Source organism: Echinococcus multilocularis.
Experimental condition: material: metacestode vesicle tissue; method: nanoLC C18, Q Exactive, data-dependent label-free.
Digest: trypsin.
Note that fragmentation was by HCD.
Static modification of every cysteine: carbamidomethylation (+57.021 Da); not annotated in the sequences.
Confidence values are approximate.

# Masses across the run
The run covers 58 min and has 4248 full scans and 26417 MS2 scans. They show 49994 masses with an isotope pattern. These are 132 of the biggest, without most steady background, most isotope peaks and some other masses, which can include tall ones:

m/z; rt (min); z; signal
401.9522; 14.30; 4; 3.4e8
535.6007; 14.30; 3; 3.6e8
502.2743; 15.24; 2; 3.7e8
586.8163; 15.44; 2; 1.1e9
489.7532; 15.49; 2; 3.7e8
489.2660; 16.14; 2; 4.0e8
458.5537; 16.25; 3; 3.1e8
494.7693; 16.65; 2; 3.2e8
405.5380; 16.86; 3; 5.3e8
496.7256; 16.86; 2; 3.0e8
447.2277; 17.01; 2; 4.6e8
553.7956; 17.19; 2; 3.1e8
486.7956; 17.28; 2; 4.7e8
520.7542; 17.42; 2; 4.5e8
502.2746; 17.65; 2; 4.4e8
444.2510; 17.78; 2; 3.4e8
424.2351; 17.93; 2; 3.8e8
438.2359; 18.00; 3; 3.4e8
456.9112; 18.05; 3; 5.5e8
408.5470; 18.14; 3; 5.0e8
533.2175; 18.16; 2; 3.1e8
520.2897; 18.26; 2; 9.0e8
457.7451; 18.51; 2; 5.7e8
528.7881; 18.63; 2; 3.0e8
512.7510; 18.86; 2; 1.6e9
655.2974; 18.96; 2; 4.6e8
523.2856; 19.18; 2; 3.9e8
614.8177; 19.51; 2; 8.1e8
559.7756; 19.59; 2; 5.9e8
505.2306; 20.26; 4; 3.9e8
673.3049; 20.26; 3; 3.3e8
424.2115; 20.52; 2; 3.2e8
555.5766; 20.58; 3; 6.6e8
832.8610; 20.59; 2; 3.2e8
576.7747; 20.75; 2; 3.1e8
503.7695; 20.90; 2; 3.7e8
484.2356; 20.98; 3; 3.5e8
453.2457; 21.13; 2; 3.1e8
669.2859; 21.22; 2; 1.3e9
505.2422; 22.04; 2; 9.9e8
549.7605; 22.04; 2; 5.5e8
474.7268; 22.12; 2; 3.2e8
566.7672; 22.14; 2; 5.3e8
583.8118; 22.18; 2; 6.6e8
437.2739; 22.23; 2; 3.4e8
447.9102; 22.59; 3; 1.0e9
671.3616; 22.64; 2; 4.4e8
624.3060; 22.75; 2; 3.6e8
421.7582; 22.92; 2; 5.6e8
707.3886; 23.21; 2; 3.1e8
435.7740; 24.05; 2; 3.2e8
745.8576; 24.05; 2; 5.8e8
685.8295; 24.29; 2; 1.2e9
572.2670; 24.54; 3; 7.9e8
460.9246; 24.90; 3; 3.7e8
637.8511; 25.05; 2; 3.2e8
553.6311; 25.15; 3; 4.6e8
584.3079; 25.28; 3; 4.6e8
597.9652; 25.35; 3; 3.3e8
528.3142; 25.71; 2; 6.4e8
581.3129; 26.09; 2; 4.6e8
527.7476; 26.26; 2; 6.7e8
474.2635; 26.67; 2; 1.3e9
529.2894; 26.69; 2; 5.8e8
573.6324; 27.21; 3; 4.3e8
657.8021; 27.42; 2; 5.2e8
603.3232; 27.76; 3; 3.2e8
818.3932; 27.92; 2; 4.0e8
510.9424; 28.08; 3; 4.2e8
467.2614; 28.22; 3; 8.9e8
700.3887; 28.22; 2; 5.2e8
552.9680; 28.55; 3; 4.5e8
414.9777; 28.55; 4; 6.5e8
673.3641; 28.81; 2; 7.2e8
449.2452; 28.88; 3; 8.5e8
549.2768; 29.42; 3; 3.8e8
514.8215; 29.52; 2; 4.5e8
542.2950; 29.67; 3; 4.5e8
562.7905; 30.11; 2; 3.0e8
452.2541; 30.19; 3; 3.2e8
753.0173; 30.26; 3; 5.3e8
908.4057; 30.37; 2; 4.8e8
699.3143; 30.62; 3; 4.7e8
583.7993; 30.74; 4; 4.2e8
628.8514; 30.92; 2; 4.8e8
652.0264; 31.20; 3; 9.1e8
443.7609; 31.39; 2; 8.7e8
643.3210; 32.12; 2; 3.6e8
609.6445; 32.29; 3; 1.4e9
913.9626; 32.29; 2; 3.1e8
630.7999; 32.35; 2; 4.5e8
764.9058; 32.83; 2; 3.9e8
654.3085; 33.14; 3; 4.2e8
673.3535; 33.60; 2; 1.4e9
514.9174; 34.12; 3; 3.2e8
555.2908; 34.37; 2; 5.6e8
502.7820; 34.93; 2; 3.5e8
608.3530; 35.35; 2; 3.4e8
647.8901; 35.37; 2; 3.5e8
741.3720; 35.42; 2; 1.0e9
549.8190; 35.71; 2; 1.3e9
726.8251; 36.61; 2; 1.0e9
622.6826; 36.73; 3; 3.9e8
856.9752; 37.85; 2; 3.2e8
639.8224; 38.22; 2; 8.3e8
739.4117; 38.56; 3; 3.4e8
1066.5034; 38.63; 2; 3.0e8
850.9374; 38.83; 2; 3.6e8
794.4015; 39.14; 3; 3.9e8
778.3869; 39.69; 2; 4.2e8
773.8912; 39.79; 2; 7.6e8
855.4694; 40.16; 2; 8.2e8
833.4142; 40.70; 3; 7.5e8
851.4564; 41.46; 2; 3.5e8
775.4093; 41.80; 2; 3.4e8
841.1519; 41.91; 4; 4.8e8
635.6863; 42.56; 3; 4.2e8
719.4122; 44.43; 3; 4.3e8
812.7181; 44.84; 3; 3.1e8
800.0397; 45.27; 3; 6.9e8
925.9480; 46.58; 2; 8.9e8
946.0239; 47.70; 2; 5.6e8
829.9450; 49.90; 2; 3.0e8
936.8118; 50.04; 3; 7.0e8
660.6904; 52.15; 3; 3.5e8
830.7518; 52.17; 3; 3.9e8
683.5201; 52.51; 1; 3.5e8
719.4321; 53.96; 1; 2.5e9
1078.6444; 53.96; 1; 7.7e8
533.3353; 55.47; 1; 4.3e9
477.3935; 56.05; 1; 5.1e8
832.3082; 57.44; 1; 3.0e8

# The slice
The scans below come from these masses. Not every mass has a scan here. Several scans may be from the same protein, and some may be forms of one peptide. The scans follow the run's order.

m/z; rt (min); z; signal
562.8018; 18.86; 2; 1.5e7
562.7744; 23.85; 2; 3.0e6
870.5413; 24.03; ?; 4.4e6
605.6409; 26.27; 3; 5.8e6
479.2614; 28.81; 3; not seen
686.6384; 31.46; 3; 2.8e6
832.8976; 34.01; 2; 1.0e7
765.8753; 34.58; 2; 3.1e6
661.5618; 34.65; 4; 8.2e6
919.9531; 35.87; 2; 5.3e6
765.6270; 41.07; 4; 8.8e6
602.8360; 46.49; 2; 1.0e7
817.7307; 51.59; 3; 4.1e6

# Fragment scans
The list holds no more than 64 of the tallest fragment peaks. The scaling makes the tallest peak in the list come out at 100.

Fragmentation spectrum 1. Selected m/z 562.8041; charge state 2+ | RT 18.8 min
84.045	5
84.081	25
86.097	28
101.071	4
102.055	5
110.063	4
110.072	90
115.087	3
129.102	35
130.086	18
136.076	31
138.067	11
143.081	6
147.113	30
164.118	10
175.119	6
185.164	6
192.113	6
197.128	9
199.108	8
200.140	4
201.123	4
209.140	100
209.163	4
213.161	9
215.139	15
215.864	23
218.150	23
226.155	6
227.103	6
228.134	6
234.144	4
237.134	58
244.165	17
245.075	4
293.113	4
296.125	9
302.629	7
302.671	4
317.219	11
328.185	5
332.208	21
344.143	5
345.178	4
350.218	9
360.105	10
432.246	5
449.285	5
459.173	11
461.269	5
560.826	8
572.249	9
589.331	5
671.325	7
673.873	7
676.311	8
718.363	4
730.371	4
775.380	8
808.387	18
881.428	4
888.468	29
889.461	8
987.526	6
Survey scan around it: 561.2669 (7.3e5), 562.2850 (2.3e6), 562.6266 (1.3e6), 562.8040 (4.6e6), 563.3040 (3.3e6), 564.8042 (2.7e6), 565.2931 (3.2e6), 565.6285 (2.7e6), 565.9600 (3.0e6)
Best match: HVLVDEDVAK
Certainty: 90%
Competing matches: none close
Source protein: Integrin linked protein kinase (EmuJ_000954100, A0A068YEV4)
What each peak is: 147.113 y_1+ | 218.150 y_2+ | 317.219 y_3+ | 432.246 y_4+ | 676.311 y_6+ | 775.380 y_7+ | 888.468 y_8+ | 987.526 y_9+ | 237.134 b_2+ | 350.218 b_3+ | 449.285 b_4+ | 808.387 b_7+ | 129.102 y_1-H2O+ | 130.086 y_1-NH3+ | 200.140 y_2-H2O+ | 201.123 y_2-NH3+ | 332.208 b_3-H2O+ | 209.140 a_2+ | 185.164 int VL-CO | 213.161 int VL | 245.075 int DE | 328.185 int LVD | 344.143 int VDE | 360.105 int DED | 459.173 int VDED | 84.045 imm(E-H2O) | 84.081 imm(K-NH3) | 86.097 imm(L/I) | 102.055 imm(E) | 110.072 imm(H)

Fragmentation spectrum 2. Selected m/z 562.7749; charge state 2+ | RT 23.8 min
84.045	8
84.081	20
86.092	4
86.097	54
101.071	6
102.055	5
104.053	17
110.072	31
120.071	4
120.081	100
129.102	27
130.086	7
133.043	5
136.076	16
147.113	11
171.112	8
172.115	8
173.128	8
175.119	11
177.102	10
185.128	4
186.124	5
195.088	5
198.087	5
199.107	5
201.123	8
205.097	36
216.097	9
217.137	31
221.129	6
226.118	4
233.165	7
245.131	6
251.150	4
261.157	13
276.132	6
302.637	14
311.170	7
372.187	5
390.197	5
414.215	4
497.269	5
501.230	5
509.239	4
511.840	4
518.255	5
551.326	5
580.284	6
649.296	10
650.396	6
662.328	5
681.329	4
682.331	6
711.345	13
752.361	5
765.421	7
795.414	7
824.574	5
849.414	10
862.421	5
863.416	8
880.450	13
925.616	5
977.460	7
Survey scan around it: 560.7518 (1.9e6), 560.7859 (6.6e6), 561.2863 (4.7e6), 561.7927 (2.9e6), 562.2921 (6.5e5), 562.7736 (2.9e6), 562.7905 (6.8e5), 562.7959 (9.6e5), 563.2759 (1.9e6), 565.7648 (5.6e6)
Best match: FGASLMQENK
Certainty: 99%
Competing matches: none close
Source protein: Integrin linked protein kinase (EmuJ_000954100, A0A068YEV4)
What each peak is: 147.113 y_1+ | 261.157 y_2+ | 390.197 y_3+ | 518.255 y_4+ | 649.296 y_5+ | 849.414 y_7+ | 977.460 y_9+ | 205.097 b_2+ | 276.132 b_3+ | 129.102 y_1-H2O+ | 130.086 y_1-NH3+ | 372.187 y_3-H2O+ | 501.230 y_4-NH3+ | 177.102 a_2+ | 173.128 int SL-CO | 198.087 int GAS-H2O | 201.123 int SL | 216.097 int GAS | 217.137 int LM-CO | 245.131 int LM | 84.045 imm(E-H2O) | 84.081 imm(K-NH3) | 86.097 imm(L/I) | 101.071 imm(Q) | 102.055 imm(E) | 104.053 imm(M) | 120.081 imm(F)

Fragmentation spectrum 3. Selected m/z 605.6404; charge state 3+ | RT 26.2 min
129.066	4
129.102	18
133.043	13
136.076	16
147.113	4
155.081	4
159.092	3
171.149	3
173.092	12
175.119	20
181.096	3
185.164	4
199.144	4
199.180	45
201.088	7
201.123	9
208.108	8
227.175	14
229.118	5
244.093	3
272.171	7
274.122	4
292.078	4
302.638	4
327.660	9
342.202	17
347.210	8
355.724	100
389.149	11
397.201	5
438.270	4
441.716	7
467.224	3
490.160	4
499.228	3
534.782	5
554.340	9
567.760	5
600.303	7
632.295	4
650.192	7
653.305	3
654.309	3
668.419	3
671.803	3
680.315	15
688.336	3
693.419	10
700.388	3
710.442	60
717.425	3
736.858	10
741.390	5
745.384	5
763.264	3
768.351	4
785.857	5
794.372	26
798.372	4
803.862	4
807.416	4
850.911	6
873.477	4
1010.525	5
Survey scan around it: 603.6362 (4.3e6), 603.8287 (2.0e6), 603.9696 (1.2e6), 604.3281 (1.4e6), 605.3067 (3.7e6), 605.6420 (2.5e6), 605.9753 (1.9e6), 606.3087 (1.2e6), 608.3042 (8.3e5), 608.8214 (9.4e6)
Best match: LLDLCMNEDPGKRPR as its M+1 isotope
Certainty: 99%
Competing matches: none close
Source protein: Integrin linked protein kinase (EmuJ_000954100, A0A068YEV4)
What each peak is: 175.119 y_1+ | 272.171 y_2+ | 710.442 y_6+ | 355.724 y_6++ | 534.782 y_9++ | 600.303 y_10++ | 680.315 y_11++ | 736.858 y_12++ | 794.372 y_13++ | 850.911 y_14++ | 227.175 b_2+ | 342.202 b_3+ | 693.419 y_6-NH3+ | 347.210 y_6-NH3++ | 671.803 y_11-NH3++ | 785.857 y_13-NH3++ | 199.180 a_2+ | 155.081 int PG | 201.123 int LD-CO | 229.118 int LD | 244.093 int NE | 274.122 int LC | 292.078 int CM | 389.149 int DLC | 490.160 int MNED | 133.043 imm(C(cam))

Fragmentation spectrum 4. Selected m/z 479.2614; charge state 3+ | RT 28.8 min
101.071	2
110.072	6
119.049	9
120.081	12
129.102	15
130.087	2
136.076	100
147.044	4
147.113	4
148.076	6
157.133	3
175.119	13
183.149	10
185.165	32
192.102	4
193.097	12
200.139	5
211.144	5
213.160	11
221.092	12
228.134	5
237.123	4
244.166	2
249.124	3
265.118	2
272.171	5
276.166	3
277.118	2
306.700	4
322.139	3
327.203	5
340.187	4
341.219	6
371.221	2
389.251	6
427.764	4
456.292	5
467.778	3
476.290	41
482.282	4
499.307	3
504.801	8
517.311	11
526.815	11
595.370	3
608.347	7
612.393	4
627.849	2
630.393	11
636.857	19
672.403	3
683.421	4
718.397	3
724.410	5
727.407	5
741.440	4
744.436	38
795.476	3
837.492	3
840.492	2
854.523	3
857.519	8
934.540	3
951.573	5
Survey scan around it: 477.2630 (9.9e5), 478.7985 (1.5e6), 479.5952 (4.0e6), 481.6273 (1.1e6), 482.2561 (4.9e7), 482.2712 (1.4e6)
Best match: YGYTPLEIARPR
Certainty: 99%
Competing matches: none close
Source protein: Integrin linked protein kinase (EmuJ_000954100, A0A068YEV4)
What each peak is: 175.119 y_1+ | 272.171 y_2+ | 499.307 y_4+ | 612.393 y_5+ | 306.700 y_5++ | 741.440 y_6+ | 371.221 y_6++ | 854.523 y_7+ | 427.764 y_7++ | 951.573 y_8+ | 476.290 y_8++ | 526.815 y_9++ | 608.347 y_10++ | 636.857 y_11++ | 221.092 b_2+ | 482.282 y_4-NH3+ | 595.370 y_5-NH3+ | 724.410 y_6-NH3+ | 837.492 y_7-NH3+ | 934.540 y_8-NH3+ | 467.778 y_8-NH3++ | 627.849 y_11-H2O++ | 193.097 a_2+ | 183.149 int PL-CO | 211.144 int PL | 237.123 int YT-CO | 265.118 int YT | 322.139 int GYT | 340.187 int PLE | 136.076 imm(Y)
Looks chimeric with: VLNLQLTR, charge 2, m/z 478.80; its peaks: 213.160 b_2+ | 276.166 y_2+ | 327.203 b_3+ | 389.251 y_3+ | 517.311 y_4+ | 630.393 y_5+ | 744.436 y_6+ | 857.519 y_7+

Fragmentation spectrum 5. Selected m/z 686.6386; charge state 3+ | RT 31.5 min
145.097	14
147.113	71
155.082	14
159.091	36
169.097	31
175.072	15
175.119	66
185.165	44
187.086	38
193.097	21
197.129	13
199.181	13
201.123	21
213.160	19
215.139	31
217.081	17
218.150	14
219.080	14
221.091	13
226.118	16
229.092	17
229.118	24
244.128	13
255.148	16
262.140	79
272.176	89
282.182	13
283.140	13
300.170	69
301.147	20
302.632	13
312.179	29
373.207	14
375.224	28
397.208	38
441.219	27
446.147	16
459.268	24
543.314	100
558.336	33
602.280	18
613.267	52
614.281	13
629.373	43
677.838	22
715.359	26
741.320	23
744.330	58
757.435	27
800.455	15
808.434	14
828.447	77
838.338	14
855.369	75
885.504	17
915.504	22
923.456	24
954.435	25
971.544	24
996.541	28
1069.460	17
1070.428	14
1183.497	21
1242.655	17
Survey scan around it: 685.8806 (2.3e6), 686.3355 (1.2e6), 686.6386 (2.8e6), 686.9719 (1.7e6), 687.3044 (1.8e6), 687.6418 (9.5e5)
Best match: LWLDMSENDVNQGDEHR
Certainty: 99%
Competing matches: none close
Source protein: Integrin linked protein kinase (EmuJ_000954100, A0A068YEV4)
What each peak is: 175.119 y_1+ | 312.179 y_2+ | 441.219 y_3+ | 613.267 y_5+ | 741.320 y_6+ | 855.369 y_7+ | 954.435 y_8+ | 1069.460 y_9+ | 1183.497 y_10+ | 300.170 b_2+ | 838.338 y_7-NH3+ | 272.176 a_2+ | 159.091 imm(W)
Looks chimeric with: DSNECLHTLTQQAVNVAR, charge 3, m/z 686.00; its peaks: 446.147 b_4+ | 459.268 y_4+ | 558.336 y_5+ | 629.373 y_6+ | 757.435 y_7+

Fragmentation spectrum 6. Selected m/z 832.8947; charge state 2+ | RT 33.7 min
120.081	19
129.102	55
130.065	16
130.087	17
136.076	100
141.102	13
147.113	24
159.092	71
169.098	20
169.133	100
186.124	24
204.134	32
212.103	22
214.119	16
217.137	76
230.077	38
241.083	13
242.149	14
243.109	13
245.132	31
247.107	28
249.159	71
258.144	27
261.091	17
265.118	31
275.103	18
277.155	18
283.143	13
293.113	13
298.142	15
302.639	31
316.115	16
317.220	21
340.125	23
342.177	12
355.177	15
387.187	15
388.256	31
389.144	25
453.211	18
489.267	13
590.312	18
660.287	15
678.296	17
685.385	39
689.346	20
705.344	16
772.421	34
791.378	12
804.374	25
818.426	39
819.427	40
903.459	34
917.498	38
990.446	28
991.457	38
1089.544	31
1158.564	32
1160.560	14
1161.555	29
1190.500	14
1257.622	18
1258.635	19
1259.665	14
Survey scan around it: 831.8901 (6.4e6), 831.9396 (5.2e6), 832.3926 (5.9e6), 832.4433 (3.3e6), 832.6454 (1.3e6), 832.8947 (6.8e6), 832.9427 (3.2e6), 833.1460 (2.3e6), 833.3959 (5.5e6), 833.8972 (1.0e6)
Best match: EYNPAWMSPEALQK as its M+1 isotope
Certainty: 99%
Competing matches: none close
Source protein: Integrin linked protein kinase (EmuJ_000954100, A0A068YEV4)
What each peak is: 147.113 y_1+ | 388.256 y_3+ | 685.385 y_6+ | 772.421 y_7+ | 903.459 y_8+ | 1089.544 y_9+ | 1160.560 y_10+ | 1257.622 y_11+ | 293.113 b_2+ | 129.102 y_1-H2O+ | 130.087 y_1-NH3+ | 258.144 y_2-NH3+ | 275.103 b_2-H2O+ | 389.144 b_3-H2O+ | 265.118 a_2+ | 283.143 int NPA | 298.142 int PEA | 355.177 int PAW | 136.076 imm(Y) | 159.092 imm(W) | 1161.555 y_10+ M+1 | 1258.635 y_11+ M+1

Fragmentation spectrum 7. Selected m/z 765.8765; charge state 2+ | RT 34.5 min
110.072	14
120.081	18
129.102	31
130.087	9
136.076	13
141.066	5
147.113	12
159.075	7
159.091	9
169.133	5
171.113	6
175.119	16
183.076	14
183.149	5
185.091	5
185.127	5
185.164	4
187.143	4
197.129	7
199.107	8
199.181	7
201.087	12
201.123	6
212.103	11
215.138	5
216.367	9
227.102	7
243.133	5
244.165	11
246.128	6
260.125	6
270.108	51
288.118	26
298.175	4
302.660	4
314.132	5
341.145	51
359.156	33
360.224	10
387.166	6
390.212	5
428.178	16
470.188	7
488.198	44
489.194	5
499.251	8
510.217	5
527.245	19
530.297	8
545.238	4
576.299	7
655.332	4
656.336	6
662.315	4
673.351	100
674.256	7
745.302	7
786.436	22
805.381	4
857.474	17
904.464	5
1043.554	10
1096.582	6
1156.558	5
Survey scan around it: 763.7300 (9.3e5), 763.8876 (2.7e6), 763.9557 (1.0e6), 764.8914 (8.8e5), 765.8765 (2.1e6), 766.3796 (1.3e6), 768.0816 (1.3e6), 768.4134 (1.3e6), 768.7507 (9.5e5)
Best match: [Acetyl]-SASAEWAIPSENVK
Certainty: 99%
Competing matches: none close
Source protein: Epidermal growth factor receptor substrate (A0A068Y125)
What each peak is: 147.113 y_1+ | 360.224 y_3+ | 576.299 y_5+ | 673.351 y_6+ | 786.436 y_7+ | 857.474 y_8+ | 1043.554 y_9+ | 201.087 b_2+ | 288.118 b_3+ | 359.156 b_4+ | 488.198 b_5+ | 129.102 y_1-H2O+ | 130.087 y_1-NH3+ | 183.076 b_2-H2O+ | 270.108 b_3-H2O+ | 341.145 b_4-H2O+ | 470.188 b_5-H2O+ | 260.125 a_3+ | 141.066 int AS-H2O | 159.075 int AS | 185.091 int PS | 185.127 int AI | 298.175 int IPS | 314.132 int PSE | 387.166 int AEW | 428.178 int PSEN | 527.245 int PSENV | 159.091 imm(W)

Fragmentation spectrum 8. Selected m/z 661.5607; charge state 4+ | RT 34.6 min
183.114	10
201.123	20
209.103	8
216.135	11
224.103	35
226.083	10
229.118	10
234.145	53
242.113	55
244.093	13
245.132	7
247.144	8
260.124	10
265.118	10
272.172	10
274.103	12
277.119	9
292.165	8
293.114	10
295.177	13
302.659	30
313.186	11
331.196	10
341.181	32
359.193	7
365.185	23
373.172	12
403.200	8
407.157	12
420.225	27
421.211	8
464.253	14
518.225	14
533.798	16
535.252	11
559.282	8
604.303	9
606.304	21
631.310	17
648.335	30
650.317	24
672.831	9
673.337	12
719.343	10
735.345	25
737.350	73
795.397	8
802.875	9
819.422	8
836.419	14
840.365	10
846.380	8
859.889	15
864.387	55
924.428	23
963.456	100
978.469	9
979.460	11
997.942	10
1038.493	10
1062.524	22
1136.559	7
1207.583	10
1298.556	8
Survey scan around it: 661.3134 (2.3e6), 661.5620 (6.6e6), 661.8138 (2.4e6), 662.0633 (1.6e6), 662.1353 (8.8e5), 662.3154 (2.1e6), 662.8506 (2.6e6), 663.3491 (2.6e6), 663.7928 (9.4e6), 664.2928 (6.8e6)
Best match: KYENLFENMEHAGDKVSGEVMSK as its M+1 isotope
Certainty: 99%
Competing matches: none close
Source protein: Epidermal growth factor receptor substrate (A0A068Y125)
What each peak is: 234.145 y_2+ | 365.185 y_3+ | 464.253 y_4+ | 650.317 y_6+ | 737.350 y_7+ | 836.419 y_8+ | 1136.559 y_11+ | 1207.583 y_12+ | 604.303 y_12++ | 403.200 y_12+++ | 672.831 y_13++ | 802.875 y_15++ | 859.889 y_16++ | 997.942 y_18++ | 292.165 b_2+ | 421.211 b_3+ | 535.252 b_4+ | 648.335 b_5+ | 795.397 b_6+ | 924.428 b_7+ | 1038.493 b_8+ | 1298.556 b_10+ | 216.135 y_2-H2O+ | 719.343 y_7-H2O+ | 1062.524 y_10-NH3+ | 518.225 b_4-NH3+ | 631.310 b_5-NH3+ | 201.123 int EV-CO | 209.103 int HA | 226.083 int EN-H2O | 229.118 int EV | 244.093 int EN | 265.118 int YE-CO | 274.103 int SGE | 277.119 int FE | 293.114 int YE | 373.172 int VSGE | 407.157 int YEN | 673.337 y_13++ M+1

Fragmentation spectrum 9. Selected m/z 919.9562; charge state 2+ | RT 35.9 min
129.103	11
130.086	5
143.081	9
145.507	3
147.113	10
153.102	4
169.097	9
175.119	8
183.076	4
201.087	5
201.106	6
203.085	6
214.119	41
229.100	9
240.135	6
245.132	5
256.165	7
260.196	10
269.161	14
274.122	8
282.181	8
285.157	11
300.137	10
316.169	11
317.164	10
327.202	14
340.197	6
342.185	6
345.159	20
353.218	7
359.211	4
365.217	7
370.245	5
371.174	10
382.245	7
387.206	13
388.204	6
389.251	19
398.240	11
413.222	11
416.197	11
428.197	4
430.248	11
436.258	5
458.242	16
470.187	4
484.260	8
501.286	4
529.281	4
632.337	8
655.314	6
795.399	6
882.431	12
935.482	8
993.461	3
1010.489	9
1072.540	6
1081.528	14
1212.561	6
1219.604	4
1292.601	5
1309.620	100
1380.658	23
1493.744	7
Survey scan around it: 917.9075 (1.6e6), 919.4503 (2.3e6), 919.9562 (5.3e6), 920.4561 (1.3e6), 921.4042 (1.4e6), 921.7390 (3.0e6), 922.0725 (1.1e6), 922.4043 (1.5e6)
Best match: AAAMLAPMAQSYGADLTR as its M+1 isotope
Certainty: 99%
Competing matches: none close
Source protein: Integrin linked protein kinase (EmuJ_000954100, A0A068YEV4)
What each peak is: 175.119 y_1+ | 389.251 y_3+ | 632.337 y_6+ | 795.399 y_7+ | 882.431 y_8+ | 1010.489 y_9+ | 1081.528 y_10+ | 1212.561 y_11+ | 1309.620 y_12+ | 655.314 y_12++ | 1380.658 y_13+ | 1493.744 y_14+ | 143.081 b_2+ | 214.119 b_3+ | 345.159 b_4+ | 458.242 b_5+ | 529.281 b_6+ | 993.461 y_9-NH3+ | 1292.601 y_12-NH3+ | 317.164 a_4+ | 430.248 a_5+ | 501.286 a_6+ | 169.097 int AP | 201.106 int PM-CO | 203.085 int AM | 229.100 int PM | 245.132 int ML | 274.122 int AAM | 282.181 int LAP | 300.137 int APM | 316.169 int AML | 371.174 int APMA | 387.206 int AAML | 413.222 int MLAP | 428.197 int PMAQ

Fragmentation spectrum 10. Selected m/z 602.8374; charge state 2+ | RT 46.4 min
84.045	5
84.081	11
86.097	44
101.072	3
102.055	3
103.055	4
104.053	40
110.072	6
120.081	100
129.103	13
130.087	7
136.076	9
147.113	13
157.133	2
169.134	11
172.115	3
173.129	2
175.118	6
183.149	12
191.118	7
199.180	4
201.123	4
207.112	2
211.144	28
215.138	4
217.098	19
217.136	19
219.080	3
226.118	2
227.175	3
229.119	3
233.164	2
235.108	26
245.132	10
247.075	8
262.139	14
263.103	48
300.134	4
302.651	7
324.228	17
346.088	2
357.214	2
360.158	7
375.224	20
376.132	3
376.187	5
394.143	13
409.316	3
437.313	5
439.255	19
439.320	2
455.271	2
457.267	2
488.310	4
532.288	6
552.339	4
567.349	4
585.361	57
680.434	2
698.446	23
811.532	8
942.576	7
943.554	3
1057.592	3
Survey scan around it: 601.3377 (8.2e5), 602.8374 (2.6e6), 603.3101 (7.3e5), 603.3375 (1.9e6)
Best match: FDMLLPLLDK
Certainty: 99%
Competing matches: none close
Source protein: Integrin linked protein kinase (EmuJ_000954100, A0A068YEV4)
What each peak is: 147.113 y_1+ | 262.139 y_2+ | 375.224 y_3+ | 488.310 y_4+ | 585.361 y_5+ | 698.446 y_6+ | 811.532 y_7+ | 942.576 y_8+ | 1057.592 y_9+ | 263.103 b_2+ | 394.143 b_3+ | 129.103 y_1-H2O+ | 130.087 y_1-NH3+ | 357.214 y_3-H2O+ | 567.349 y_5-H2O+ | 680.434 y_6-H2O+ | 376.132 b_3-H2O+ | 235.108 a_2+ | 183.149 int LP-CO | 199.180 int LL-CO | 201.123 int LD-CO | 211.144 int LP | 217.136 int ML-CO | 219.080 int DM-CO | 227.175 int LL | 229.119 int LD | 245.132 int ML | 247.075 int DM | 324.228 int LLP | 360.158 int DML | 437.313 int LLPL | 439.255 int PLLD | 455.271 int MLLP | 84.081 imm(K-NH3) | 86.097 imm(L/I) | 104.053 imm(M) | 120.081 imm(F)

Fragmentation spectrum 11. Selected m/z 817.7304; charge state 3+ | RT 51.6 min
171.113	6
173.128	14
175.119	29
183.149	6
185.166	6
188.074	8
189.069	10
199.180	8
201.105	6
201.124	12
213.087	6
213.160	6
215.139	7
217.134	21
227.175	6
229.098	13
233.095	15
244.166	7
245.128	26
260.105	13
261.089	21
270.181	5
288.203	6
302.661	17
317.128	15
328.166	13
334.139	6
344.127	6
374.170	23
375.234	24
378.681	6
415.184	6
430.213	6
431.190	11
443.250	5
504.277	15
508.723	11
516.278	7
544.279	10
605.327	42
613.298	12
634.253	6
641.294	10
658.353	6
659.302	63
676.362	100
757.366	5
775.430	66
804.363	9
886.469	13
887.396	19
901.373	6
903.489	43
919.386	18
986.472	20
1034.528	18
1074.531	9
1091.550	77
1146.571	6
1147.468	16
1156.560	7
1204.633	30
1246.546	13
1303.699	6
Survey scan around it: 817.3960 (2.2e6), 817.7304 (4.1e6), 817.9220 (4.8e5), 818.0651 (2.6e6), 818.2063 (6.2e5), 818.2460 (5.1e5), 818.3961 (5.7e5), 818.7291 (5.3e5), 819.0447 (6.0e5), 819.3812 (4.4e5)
Best match: MEPFEGLDPMVIGMQVATESLR as its M+1 isotope
Certainty: 99%
Competing matches: none close
Source protein: Integrin linked protein kinase (EmuJ_000954100, A0A068YEV4)
What each peak is: 175.119 y_1+ | 288.203 y_2+ | 375.234 y_3+ | 504.277 y_4+ | 605.327 y_5+ | 676.362 y_6+ | 775.430 y_7+ | 903.489 y_8+ | 1034.528 y_9+ | 1091.550 y_10+ | 1204.633 y_11+ | 1303.699 y_12+ | 261.089 b_2+ | 634.253 b_5+ | 804.363 b_7+ | 919.386 b_8+ | 1147.468 b_10+ | 1246.546 b_11+ | 658.353 y_6-H2O+ | 886.469 y_8-NH3+ | 1074.531 y_10-NH3+ | 901.373 b_8-H2O+ | 233.095 a_2+ | 171.113 int GL | 173.128 int SL-CO | 185.166 int VI-CO | 189.069 int GM | 201.105 int PM-CO | 201.124 int SL | 213.087 int DP | 213.160 int VI | 217.134 int PF-CO | 229.098 int PM | 245.128 int PF | 260.105 int MQ | 270.181 int VIG | 317.128 int GMQ | 328.166 int PMV | 334.139 int FEG | 344.127 int DPM | 374.170 int EPF | 415.184 int EGLD | 430.213 int IGMQ | 431.190 int PFEG | 544.279 int PFEGL | 659.302 int PFEGLD

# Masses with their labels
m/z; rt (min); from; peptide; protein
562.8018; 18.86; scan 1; HVLVDEDVAK; Integrin linked protein kinase (A0A068YEV4)
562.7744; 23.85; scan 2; FGASLMQENK; Integrin linked protein kinase (A0A068YEV4)
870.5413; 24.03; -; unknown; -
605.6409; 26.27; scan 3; LLDLCMNEDPGKRPR as its M+1 isotope; Integrin linked protein kinase (A0A068YEV4)
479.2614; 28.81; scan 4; YGYTPLEIARPR; Integrin linked protein kinase (A0A068YEV4)
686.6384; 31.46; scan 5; LWLDMSENDVNQGDEHR; Integrin linked protein kinase (A0A068YEV4)
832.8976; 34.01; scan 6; EYNPAWMSPEALQK as its M+1 isotope; Integrin linked protein kinase (A0A068YEV4)
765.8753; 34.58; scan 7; [Acetyl]-SASAEWAIPSENVK; Epidermal growth factor receptor substrate (A0A068Y125)
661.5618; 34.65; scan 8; KYENLFENMEHAGDKVSGEVMSK as its M+1 isotope; Epidermal growth factor receptor substrate (A0A068Y125)
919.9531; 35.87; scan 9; AAAMLAPMAQSYGADLTR as its M+1 isotope; Integrin linked protein kinase (A0A068YEV4)
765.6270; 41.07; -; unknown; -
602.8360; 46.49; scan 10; FDMLLPLLDK; Integrin linked protein kinase (A0A068YEV4)
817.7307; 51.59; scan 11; MEPFEGLDPMVIGMQVATESLR as its M+1 isotope; Integrin linked protein kinase (A0A068YEV4)

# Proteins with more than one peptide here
- Scans 1, 2, 3, 4, 5, 6, 9, 10 and 11: 9 peptides of Integrin linked protein kinase (EmuJ_000954100, A0A068YEV4). These scans cover residues 18-34, 123-162, 334-343, 377-390, 416-437 and 451-475 of its 487 residues.
- Scans 7 and 8: 2 peptides of Epidermal growth factor receptor substrate (A0A068Y125). These scans cover residues 2-38 of its 749 residues.